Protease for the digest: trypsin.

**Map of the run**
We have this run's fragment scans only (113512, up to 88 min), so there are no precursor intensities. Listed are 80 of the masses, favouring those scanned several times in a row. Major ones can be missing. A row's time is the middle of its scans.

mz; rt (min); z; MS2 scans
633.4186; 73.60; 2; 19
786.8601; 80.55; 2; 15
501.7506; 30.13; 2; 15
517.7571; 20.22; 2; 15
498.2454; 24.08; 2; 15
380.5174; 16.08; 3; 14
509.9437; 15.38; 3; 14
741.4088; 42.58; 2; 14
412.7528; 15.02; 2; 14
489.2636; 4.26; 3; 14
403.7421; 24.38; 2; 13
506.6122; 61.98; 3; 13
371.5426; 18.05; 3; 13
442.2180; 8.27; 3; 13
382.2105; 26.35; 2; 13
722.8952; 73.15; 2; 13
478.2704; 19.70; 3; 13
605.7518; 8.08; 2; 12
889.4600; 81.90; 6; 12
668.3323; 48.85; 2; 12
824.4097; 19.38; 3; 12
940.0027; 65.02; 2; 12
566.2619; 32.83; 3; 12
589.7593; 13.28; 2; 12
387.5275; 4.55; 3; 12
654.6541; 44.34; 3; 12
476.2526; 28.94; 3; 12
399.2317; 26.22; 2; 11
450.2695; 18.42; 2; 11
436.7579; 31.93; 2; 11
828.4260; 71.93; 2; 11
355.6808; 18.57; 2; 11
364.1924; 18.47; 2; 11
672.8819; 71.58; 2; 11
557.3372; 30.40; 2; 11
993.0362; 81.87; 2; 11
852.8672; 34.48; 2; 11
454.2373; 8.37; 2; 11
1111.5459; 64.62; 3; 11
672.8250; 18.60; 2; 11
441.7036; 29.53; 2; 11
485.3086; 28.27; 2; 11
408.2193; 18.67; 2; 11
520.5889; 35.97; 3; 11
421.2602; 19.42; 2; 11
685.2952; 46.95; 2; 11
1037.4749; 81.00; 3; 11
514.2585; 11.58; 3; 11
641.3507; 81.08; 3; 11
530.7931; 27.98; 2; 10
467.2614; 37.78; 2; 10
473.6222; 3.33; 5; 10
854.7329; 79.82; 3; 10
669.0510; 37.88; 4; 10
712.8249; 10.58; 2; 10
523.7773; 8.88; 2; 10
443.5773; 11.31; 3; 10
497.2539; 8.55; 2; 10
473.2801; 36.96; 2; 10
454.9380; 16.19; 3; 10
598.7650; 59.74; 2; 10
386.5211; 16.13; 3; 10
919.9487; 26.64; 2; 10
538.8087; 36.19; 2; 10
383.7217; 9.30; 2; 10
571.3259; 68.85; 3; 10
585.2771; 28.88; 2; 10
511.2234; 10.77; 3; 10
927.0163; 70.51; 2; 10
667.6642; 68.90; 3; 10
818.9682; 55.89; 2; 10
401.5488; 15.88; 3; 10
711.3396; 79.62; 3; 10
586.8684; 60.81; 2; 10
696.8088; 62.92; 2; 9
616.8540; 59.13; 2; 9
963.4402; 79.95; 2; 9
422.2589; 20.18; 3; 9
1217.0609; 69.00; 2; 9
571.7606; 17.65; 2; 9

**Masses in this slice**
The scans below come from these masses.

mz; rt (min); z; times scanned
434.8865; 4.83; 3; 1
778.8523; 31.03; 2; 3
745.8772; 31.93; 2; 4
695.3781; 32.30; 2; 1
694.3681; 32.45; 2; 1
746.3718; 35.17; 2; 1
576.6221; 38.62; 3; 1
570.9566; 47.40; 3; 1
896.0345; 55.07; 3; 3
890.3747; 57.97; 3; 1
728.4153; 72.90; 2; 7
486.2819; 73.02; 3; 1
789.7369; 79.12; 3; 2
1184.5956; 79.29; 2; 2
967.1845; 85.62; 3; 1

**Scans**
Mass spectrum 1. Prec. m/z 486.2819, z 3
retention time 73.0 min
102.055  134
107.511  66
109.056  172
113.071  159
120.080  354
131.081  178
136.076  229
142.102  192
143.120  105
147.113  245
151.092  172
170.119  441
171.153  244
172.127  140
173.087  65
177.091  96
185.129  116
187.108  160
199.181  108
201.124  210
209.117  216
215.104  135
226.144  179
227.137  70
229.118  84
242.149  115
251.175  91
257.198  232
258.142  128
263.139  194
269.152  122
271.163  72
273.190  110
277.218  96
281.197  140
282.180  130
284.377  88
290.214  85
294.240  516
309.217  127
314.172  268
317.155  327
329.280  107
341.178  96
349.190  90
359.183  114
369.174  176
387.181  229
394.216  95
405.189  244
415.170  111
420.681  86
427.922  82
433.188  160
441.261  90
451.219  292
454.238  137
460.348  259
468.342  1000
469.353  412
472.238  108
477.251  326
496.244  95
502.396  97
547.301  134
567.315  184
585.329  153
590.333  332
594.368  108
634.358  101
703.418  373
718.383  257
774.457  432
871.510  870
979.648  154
Best candidate: GTVVDIPALIQAMK with an M+1 precursor
How sure: 0.99
Next best: none close
What each peak is: 131.081 is a2+; 147.113 is y1+; 258.142 is b3+; 282.180 is int. IPA; 314.172 is int. VVD; 349.190 is y3+; 454.238 is b5-H2O+; 472.238 is b5+; 477.251 is y4+; 567.315 is b6-H2O+; 585.329 is b6+; 590.333 is y5+; 703.418 is y6+; 774.457 is y7+; 871.510 is y8+

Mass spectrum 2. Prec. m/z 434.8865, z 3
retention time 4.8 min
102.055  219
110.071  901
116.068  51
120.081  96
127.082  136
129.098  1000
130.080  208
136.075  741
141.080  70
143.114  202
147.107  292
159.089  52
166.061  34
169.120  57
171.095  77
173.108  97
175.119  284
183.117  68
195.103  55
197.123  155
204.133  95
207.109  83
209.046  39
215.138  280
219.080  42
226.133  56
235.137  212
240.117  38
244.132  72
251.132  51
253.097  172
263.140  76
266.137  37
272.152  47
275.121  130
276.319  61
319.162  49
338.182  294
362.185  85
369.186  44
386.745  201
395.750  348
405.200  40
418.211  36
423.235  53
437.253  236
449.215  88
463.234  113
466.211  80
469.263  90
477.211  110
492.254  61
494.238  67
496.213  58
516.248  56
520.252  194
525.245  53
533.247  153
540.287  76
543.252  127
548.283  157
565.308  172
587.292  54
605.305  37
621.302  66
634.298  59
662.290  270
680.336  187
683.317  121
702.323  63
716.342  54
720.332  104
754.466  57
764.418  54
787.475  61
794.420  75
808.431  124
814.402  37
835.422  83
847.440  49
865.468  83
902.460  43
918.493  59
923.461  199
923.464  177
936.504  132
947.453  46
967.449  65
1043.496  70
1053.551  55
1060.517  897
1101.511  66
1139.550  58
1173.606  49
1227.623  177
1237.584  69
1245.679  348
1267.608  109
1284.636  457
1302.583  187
Best candidate: ELHDKDQVYR
How sure: 0.99
Next best: none close
What each peak is: 102.055 is a1+; 110.071 is imm H; 136.075 is imm Y; 175.119 is y1+; 215.138 is a2+; 338.182 is y2+; 362.185 is b3-H2O+; 437.253 is y3+; 477.211 is b4-H2O+; 496.213 is int. HDKD; 548.283 is y4-NH3+; 565.308 is y4+; 605.305 is b5-H2O+; 680.336 is y5+; 720.332 is b6-H2O+; 808.431 is y6+; 923.461 is y7+; 947.453 is b8-H2O+; 1043.496 is y8-NH3+; 1060.517 is y8+; 1173.606 is y9+

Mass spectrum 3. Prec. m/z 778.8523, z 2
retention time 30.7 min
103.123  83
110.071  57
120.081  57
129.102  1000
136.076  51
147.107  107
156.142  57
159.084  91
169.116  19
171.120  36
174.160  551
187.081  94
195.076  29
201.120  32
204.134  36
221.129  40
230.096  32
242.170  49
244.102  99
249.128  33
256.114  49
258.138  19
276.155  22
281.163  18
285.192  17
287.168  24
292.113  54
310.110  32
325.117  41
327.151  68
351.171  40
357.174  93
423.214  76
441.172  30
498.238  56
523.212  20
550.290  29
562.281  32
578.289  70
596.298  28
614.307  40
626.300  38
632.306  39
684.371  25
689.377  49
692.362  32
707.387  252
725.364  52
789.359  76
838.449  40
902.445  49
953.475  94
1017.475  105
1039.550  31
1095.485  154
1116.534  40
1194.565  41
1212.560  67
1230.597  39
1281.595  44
Best candidate: NPDNVDLYQFM[Oxidation]GK
How sure: 0.90
Next best: none close
What each peak is: 120.081 is imm F; 129.102 is y1-H2O+; 136.076 is imm Y; 195.076 is b2-NH3+; 204.134 is y2+; 351.171 is y3+; 441.172 is b4+; 498.238 is y4+; 523.212 is b5-NH3+; 626.300 is y5+; 725.364 is y6-CH4SO+; 789.359 is y6+; 838.449 is y7-CH4SO+; 902.445 is y7+; 953.475 is y8-CH4SO+; 1017.475 is y8+; 1116.534 is y9+; 1212.560 is y10-H2O+; 1230.597 is y10+

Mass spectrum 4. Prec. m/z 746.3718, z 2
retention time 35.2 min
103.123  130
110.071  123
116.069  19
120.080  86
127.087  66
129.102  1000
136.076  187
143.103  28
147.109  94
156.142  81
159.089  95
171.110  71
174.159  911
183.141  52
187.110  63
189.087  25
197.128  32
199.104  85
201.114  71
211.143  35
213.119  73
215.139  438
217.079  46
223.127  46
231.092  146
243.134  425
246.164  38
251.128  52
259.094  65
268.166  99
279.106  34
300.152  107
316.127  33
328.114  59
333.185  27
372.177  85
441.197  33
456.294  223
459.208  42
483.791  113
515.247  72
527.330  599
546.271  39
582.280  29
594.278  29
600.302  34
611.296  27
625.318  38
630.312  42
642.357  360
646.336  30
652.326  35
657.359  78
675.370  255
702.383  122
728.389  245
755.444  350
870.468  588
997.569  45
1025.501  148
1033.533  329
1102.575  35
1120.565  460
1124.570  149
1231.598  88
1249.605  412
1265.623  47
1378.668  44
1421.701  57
Best candidate: LEESYDLN[Deamidated]APLAR
How sure: 0.99
Next best: none close
What each peak is: 136.076 is imm Y; 211.143 is int. PL; 215.139 is a2+; 243.134 is b2+; 259.094 is int. EE; 372.177 is b3+; 441.197 is b4-H2O+; 456.294 is y4+; 459.208 is b4+; 527.330 is y5+; 642.357 is y6+; 755.444 is y7+; 870.468 is y8+; 1033.533 is y9+; 1120.565 is y10+; 1231.598 is y11-H2O+; 1249.605 is y11+

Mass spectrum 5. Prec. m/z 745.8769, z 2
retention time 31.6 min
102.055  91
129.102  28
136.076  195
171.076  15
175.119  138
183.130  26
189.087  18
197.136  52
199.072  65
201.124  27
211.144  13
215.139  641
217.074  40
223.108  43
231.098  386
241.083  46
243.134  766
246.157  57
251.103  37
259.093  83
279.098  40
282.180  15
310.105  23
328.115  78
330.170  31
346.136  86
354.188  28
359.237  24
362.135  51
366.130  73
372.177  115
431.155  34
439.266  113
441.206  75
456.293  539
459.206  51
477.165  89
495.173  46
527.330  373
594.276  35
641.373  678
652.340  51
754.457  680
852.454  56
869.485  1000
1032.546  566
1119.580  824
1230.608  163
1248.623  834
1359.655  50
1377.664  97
Against scan 4, this peptide measures about 0.99 Da lighter. Shared peaks include scan 4's b2+, b3+, b4+, y4+ and y5+. Moved by the same mass: scan 4's y6+ to 641.373, y7+ to 754.457, y8+ to 869.485, y9+ to 1032.546, y10+ to 1119.580.
Best candidate: LEESYDLNAPLAR
How sure: 0.99
Next best: none close
What each peak is: 102.055 is imm E; 136.076 is imm Y; 175.119 is y1+; 211.144 is int. PL; 215.139 is a2+; 223.108 is int. SY-CO; 231.098 is int. EE-CO; 241.083 is int. EE-H2O; 243.134 is b2+; 246.157 is y2+; 251.103 is int. SY; 259.093 is int. EE; 279.098 is int. YD; 282.180 is int. APL; 359.237 is y3+; 366.130 is int. SYD; 372.177 is b3+; 439.266 is y4-NH3+; 456.293 is y4+; 459.206 is b4+; 495.173 is int. ESYD; 527.330 is y5+; 641.373 is y6+; 754.457 is y7+; 852.454 is y8-NH3+; 869.485 is y8+; 1032.546 is y9+; 1119.580 is y10+; 1230.608 is y11-H2O+; 1248.623 is y11+; 1359.655 is y12-H2O+; 1377.664 is y12+

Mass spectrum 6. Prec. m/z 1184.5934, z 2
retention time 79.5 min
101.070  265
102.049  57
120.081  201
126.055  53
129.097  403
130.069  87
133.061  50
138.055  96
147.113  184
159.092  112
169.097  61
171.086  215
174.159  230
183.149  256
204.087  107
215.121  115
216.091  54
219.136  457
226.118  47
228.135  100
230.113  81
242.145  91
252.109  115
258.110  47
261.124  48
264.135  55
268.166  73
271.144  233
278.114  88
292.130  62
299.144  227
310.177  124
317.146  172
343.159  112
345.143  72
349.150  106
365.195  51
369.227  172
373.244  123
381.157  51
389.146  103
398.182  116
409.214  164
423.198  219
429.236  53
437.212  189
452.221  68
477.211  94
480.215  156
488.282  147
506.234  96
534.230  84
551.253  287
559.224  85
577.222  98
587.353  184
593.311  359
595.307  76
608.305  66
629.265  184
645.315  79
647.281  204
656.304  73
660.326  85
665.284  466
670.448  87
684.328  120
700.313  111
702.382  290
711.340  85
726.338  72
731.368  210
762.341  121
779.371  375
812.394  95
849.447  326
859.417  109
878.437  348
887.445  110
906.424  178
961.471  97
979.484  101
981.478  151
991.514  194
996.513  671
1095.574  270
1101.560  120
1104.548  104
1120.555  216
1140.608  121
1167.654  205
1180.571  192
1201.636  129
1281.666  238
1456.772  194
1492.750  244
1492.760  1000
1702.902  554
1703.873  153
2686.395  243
Best candidate: STQYNAPLPNWVFFDVNNLK with an M+1 precursor
How sure: 0.99
Next best: none close
What each peak is: 101.070 is imm Q; 120.081 is imm F; 147.113 is y1+; 159.092 is imm W; 317.146 is b3+; 349.150 is int. YNA; 398.182 is int. PNW; 477.211 is int. QYNA; 480.215 is b4+; 488.282 is y4+; 577.222 is b5-NH3+; 587.353 is y5+; 647.281 is b6-H2O+; 665.284 is b6+; 702.382 is y6+; 762.341 is b7+; 849.447 is y7+; 979.484 is y8-NH3+; 996.513 is y8+; 1095.574 is y9+; 1281.666 is y10+; 1492.760 is y12+; 1702.902 is y14+

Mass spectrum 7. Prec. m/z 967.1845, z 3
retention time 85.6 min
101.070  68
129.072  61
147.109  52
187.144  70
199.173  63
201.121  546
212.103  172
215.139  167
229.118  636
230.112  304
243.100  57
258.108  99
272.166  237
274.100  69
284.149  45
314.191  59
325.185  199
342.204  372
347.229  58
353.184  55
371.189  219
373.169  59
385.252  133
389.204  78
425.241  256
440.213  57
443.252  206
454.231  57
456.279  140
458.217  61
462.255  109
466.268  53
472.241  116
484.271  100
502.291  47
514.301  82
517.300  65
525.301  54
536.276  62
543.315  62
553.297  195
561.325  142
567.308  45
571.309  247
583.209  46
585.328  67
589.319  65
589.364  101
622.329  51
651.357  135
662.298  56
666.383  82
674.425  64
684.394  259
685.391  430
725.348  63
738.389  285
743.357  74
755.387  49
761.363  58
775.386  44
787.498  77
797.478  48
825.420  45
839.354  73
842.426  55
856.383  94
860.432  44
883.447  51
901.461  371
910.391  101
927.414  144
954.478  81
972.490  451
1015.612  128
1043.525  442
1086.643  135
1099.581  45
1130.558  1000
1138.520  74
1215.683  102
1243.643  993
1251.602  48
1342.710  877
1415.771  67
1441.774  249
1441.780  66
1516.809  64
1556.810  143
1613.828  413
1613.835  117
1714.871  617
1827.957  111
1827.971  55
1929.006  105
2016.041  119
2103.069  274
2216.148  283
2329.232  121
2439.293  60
Best candidate: DIITQIISSTITGDVVLSAAYSHELPR
How sure: 0.99
Next best: none close
What each peak is: 101.070 is imm Q; 187.144 is int. IT-CO; 201.121 is a2+; 212.103 is int. TQ-H2O; 215.139 is int. IT; 229.118 is b2+; 230.112 is int. TQ; 342.204 is b3+; 373.169 is int. TGDV; 385.252 is y3+; 389.204 is int. ISST; 425.241 is b4-H2O+; 443.252 is b4+; 456.279 is int. IITQ; 514.301 is y4+; 543.315 is a5+; 553.297 is b5-H2O+; 571.309 is b5+; 622.329 is y11++; 651.357 is y5+; 666.383 is b6-H2O+; 684.394 is b6+; 738.389 is y6+; 797.478 is b7+; 883.447 is y7-H2O+; 901.461 is y7+; 954.478 is y8-H2O+; 972.490 is y8+; 1043.525 is y9+; 1099.581 is y21-H2O++; 1130.558 is y10+; 1243.643 is y11+; 1342.710 is y12+; 1441.780 is y13+; 1556.810 is y14+; 1613.828 is y15+; 1714.871 is y16+; 1827.957 is y17+; 1929.006 is y18+; 2016.041 is y19+; 2103.069 is y20+; 2216.148 is y21+; 2329.232 is y22+; 2439.293 is y23-H2O+

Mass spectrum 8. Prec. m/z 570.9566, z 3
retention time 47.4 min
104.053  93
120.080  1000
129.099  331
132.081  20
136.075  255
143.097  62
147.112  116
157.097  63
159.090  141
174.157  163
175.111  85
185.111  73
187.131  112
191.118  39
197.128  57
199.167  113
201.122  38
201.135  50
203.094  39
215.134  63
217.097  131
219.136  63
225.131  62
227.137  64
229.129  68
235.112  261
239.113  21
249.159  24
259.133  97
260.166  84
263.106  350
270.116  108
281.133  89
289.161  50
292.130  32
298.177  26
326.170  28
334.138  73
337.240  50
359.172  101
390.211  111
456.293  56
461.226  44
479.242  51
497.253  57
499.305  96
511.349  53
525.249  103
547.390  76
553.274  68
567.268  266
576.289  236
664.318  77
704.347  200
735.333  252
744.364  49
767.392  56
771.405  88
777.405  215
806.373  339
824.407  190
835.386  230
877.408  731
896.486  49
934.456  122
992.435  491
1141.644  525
Best candidate: AHPNFPIVMQWTGGR
How sure: 0.99
Next best: none close
What each peak is: 104.053 is imm M; 120.080 is imm F; 159.090 is imm W; 289.161 is y3+; 359.172 is int. PNF; 390.211 is y4+; 567.268 is b5+; 576.289 is y5+; 664.318 is b6+; 704.347 is y6+; 777.405 is b7+; 835.386 is y7+; 934.456 is y8+

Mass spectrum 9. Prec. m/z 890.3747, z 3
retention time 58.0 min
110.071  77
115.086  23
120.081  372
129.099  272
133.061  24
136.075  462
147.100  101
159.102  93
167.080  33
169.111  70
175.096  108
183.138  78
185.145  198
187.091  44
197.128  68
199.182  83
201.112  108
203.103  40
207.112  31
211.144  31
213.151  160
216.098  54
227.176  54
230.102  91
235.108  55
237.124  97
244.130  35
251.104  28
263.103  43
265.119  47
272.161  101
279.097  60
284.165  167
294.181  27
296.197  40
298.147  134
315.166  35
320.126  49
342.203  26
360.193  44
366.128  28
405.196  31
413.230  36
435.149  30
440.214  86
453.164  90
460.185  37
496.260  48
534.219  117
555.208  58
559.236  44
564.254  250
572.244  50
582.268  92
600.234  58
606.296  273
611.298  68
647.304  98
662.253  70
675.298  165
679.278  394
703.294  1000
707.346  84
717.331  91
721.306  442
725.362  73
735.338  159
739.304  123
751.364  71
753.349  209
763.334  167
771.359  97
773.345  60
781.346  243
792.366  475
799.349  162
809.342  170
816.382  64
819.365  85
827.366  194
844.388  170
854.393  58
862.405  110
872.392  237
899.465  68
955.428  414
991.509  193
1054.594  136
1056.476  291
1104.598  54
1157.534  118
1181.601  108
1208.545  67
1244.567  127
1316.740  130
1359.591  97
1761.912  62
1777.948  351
Best candidate: SSYDFFSQSNFDSTTYLDNGMSR
How sure: 0.90
Next best: none close
What each peak is: 120.081 is imm F; 136.075 is imm Y; 320.126 is b3-H2O+; 366.128 is int. SYD; 435.149 is b4-H2O+; 453.164 is b4+; 564.254 is y5+; 600.234 is b5+; 662.253 is y6-NH3+; 679.278 is y6+; 792.366 is y7+; 955.428 is y8+; 1056.476 is y9+; 1157.534 is y10+; 1244.567 is y11+; 1359.591 is y12+

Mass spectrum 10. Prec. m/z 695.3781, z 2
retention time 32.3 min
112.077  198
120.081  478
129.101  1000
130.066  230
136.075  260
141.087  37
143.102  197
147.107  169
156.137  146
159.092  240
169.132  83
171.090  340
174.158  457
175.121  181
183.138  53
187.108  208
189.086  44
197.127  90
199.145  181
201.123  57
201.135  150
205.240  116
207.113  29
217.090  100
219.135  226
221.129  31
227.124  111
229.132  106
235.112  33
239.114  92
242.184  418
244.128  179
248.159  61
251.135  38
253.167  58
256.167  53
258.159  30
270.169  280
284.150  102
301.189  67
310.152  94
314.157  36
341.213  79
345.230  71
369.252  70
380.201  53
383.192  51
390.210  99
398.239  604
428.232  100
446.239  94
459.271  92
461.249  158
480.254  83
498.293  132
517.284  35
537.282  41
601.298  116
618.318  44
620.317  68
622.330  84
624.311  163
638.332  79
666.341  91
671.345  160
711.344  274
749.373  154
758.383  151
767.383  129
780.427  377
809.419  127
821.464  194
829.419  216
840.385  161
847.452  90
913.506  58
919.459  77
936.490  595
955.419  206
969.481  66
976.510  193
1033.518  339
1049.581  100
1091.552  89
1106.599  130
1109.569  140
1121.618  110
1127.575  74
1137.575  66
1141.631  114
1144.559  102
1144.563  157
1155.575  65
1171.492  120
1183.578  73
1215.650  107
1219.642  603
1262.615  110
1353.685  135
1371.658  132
Best candidate: LLQGFASPDNGIR with an M+2 precursor
How sure: 0.80
Next best: something else (0.20)
What each peak is: 120.081 is imm F; 175.121 is y1+; 345.230 is y3+; 459.271 is y4+; 671.345 is y6+; 758.383 is y7+; 829.419 is y8+; 976.510 is y9+; 1033.518 is y10+; 1144.559 is y11-NH3+

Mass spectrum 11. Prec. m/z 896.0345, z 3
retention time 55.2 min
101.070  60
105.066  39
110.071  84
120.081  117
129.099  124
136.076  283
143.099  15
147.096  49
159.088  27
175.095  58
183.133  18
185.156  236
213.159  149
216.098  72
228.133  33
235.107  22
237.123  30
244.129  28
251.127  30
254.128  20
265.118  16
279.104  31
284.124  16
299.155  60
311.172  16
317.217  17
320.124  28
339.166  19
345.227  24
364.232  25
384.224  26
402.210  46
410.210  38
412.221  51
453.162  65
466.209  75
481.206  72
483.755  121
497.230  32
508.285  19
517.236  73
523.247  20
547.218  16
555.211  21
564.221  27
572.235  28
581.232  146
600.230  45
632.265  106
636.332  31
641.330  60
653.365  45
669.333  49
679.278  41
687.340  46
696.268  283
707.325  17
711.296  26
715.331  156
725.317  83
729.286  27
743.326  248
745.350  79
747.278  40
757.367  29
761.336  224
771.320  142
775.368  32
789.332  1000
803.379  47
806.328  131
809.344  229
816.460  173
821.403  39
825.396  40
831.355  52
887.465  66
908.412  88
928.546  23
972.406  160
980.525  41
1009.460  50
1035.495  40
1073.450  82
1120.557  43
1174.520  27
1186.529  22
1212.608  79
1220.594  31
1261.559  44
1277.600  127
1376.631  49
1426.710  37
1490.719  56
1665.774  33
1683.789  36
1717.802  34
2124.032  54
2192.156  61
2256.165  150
Compared with scan 9, the neutral mass is about 16.98 Da heavier. The peaks in common include that scan's b4+ and b5+. Moved by the same mass: that scan's y5+ to 581.232, y6+ to 696.268, y7+ to 809.344, y8+ to 972.406, y9+ to 1073.450.
Best candidate: SSYDFFSQSNFDSTTYLDN[Deamidated]GM[Oxidation]SR
How sure: 0.90
Next best: none close
What each peak is: 101.070 is imm Q; 120.081 is imm F; 136.076 is imm Y; 320.124 is b3-H2O+; 402.210 is y4-CH4SO+; 453.162 is b4+; 466.209 is y4+; 517.236 is y5-CH4SO+; 572.235 is a5+; 581.232 is y5+; 600.230 is b5+; 632.265 is y6-CH4SO+; 696.268 is y6+; 729.286 is b6-H2O+; 745.350 is y7-CH4SO+; 809.344 is y7+; 908.412 is y8-CH4SO+; 972.406 is y8+; 1009.460 is y9-CH4SO+; 1073.450 is y9+; 1174.520 is y10+; 1261.559 is y11+

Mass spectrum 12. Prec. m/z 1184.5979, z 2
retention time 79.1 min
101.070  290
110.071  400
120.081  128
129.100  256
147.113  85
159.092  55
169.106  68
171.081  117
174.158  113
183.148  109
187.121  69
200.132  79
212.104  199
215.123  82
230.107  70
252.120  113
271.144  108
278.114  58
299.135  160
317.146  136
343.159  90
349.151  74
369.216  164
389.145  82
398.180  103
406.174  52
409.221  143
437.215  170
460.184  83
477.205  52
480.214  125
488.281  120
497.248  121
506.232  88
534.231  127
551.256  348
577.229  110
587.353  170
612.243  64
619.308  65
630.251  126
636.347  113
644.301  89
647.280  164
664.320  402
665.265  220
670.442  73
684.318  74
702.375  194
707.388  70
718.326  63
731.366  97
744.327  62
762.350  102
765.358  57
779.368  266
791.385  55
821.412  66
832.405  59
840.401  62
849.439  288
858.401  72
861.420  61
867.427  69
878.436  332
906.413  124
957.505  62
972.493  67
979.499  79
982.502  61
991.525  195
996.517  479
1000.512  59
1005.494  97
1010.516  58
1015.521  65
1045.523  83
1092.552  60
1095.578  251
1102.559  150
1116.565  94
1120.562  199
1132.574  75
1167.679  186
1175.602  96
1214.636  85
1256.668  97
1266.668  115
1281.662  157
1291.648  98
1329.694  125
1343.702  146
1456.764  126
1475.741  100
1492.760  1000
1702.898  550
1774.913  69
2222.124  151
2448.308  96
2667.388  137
Best candidate: STQYNAPLPNWVFFDVNNLK with an M+1 precursor
How sure: 0.99
Next best: none close
What each peak is: 101.070 is imm Q; 120.081 is imm F; 147.113 is y1+; 159.092 is imm W; 299.135 is b3-H2O+; 317.146 is b3+; 349.151 is int. YNA; 398.180 is int. PNW; 406.174 is int. QYN; 480.214 is b4+; 488.281 is y4+; 497.248 is int. PNWV; 577.229 is b5-NH3+; 587.353 is y5+; 647.280 is b6-H2O+; 702.375 is y6+; 707.388 is int. PLPNWV; 744.327 is b7-H2O+; 762.350 is b7+; 791.385 is int. PNWVFF; 832.405 is y7-NH3+; 849.439 is y7+; 858.401 is b8-NH3+; 972.493 is b9+; 979.499 is y8-NH3+; 996.517 is y8+; 1095.578 is y9+; 1175.602 is precursor-NH3++; 1281.662 is y10+; 1475.741 is y12-NH3+; 1492.760 is y12+; 1702.898 is y14+

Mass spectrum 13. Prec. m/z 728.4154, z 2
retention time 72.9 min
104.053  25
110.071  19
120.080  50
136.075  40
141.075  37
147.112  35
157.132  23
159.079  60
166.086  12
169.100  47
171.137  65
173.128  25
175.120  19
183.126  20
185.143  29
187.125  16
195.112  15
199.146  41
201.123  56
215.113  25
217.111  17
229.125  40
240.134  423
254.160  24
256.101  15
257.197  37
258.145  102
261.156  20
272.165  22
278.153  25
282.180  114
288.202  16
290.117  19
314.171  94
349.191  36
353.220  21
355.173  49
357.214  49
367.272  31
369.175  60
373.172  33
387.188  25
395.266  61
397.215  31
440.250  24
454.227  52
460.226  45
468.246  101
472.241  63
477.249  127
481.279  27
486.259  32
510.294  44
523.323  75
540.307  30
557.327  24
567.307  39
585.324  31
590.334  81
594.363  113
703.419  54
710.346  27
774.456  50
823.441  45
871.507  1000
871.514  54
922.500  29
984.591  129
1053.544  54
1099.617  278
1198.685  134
Best candidate: GTVVDIPALIQAMK
How sure: 0.99
Next best: none close
What each peak is: 104.053 is imm M; 147.112 is y1+; 159.079 is b2+; 173.128 is int. TV-CO; 199.146 is int. VV; 201.123 is int. TV; 240.134 is b3-H2O+; 258.145 is b3+; 278.153 is y2+; 282.180 is int. IPA; 314.171 is int. VVD; 349.191 is y3+; 357.214 is b4+; 395.266 is int. IPAL; 454.227 is b5-H2O+; 460.226 is y4-NH3+; 472.241 is b5+; 477.249 is y4+; 523.323 is int. PALIQ; 557.327 is a6+; 585.324 is b6+; 590.334 is y5+; 594.363 is int. PALIQA; 703.419 is y6+; 774.456 is y7+; 871.507 is y8+; 984.591 is y9+; 1099.617 is y10+; 1198.685 is y11+

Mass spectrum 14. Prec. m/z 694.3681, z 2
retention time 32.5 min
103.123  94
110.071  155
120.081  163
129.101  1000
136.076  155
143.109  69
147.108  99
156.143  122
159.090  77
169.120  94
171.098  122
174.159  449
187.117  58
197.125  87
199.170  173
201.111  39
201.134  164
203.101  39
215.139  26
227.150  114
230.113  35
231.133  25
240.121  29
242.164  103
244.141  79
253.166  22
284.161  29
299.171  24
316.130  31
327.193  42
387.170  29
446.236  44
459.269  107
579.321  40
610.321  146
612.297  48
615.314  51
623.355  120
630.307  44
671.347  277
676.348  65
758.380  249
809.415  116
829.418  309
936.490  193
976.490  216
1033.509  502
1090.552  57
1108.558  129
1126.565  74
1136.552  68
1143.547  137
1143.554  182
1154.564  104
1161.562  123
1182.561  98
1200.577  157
Best candidate: LLQGFASPDNGIR
How sure: 0.99
Next best: none close
What each peak is: 120.081 is imm F; 299.171 is int. LQG; 459.269 is y4+; 671.347 is y6+; 758.380 is y7+; 829.418 is y8+; 976.490 is y9+; 1033.509 is y10+; 1143.554 is y11-H2O+; 1161.562 is y11+

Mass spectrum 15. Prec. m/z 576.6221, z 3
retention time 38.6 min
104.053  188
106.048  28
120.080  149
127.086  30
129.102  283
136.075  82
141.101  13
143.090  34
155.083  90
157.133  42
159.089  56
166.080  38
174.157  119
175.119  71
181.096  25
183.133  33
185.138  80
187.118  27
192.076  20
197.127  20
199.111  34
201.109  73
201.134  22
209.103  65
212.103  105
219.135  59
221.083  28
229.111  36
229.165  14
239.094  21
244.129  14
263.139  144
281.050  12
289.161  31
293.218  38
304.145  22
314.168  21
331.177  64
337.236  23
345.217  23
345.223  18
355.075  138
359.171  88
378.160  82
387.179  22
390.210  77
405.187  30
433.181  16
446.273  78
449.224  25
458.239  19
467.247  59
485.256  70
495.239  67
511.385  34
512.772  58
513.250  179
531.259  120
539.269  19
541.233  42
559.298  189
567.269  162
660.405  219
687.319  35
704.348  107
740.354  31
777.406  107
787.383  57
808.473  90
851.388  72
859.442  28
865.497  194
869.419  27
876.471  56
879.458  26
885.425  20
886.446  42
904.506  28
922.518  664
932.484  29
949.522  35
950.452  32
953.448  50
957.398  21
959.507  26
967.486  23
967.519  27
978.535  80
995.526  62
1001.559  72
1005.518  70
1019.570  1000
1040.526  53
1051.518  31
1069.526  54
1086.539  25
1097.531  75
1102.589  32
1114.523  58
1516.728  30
Best candidate: AHPNFPIVM[Oxidation]QWTGGR with an M+1 precursor
How sure: 0.95
Next best: none close
What each peak is: 104.053 is imm M; 120.080 is imm F; 159.089 is imm W; 175.119 is y1+; 209.103 is b2+; 289.161 is y3+; 390.210 is y4+; 539.269 is a5+; 567.269 is b5+; 687.319 is y6-NH3+; 704.348 is y6+; 777.406 is b7+; 787.383 is y7-CH4SO+; 851.388 is y7+; 859.442 is b8-NH3+; 876.471 is b8+; 950.452 is y8+; 959.507 is b9-CH4SO+

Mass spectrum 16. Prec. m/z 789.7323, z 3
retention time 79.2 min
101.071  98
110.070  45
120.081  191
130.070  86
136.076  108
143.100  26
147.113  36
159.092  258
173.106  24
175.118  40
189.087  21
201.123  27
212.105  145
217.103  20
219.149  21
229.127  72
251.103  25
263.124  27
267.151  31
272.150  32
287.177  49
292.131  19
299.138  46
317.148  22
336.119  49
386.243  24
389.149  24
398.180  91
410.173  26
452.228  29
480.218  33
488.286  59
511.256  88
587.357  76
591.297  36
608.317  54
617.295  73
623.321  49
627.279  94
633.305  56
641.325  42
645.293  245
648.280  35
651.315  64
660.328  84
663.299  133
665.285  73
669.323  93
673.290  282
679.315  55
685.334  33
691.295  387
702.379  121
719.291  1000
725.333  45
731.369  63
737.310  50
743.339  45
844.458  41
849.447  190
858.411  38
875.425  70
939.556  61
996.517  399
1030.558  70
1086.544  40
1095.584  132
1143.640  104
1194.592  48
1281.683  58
Best candidate: STQYNAPLPNWVFFDVNNLK
How sure: 0.99
Next best: none close
What each peak is: 101.071 is imm Q; 120.081 is imm F; 136.076 is imm Y; 147.113 is y1+; 159.092 is imm W; 189.087 is b2+; 299.138 is b3-H2O+; 317.148 is b3+; 398.180 is int. PNW; 410.173 is int. FFD; 480.218 is b4+; 488.286 is y4+; 587.357 is y5+; 608.317 is int. PLPNW; 641.325 is y10++; 665.285 is b6+; 702.379 is y6+; 849.447 is y7+; 858.411 is b8-NH3+; 875.425 is b8+; 996.517 is y8+; 1095.584 is y9+; 1281.683 is y10+

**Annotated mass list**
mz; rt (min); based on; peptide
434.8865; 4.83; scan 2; ELHDKDQVYR
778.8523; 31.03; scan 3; NPDNVDLYQFM[Oxidation]GK
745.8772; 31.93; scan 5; LEESYDLNAPLAR
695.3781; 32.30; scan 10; LLQGFASPDNGIR with an M+2 precursor (uncertain)
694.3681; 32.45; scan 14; LLQGFASPDNGIR
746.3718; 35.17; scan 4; LEESYDLN[Deamidated]APLAR
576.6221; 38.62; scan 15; AHPNFPIVM[Oxidation]QWTGGR with an M+1 precursor
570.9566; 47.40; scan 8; AHPNFPIVMQWTGGR
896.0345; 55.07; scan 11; SSYDFFSQSNFDSTTYLDN[Deamidated]GM[Oxidation]SR
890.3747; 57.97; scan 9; SSYDFFSQSNFDSTTYLDNGMSR
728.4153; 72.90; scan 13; GTVVDIPALIQAMK
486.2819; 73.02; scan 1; GTVVDIPALIQAMK with an M+1 precursor
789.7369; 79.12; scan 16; STQYNAPLPNWVFFDVNNLK
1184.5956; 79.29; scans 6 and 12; STQYNAPLPNWVFFDVNNLK with an M+1 precursor
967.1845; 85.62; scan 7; DIITQIISSTITGDVVLSAAYSHELPR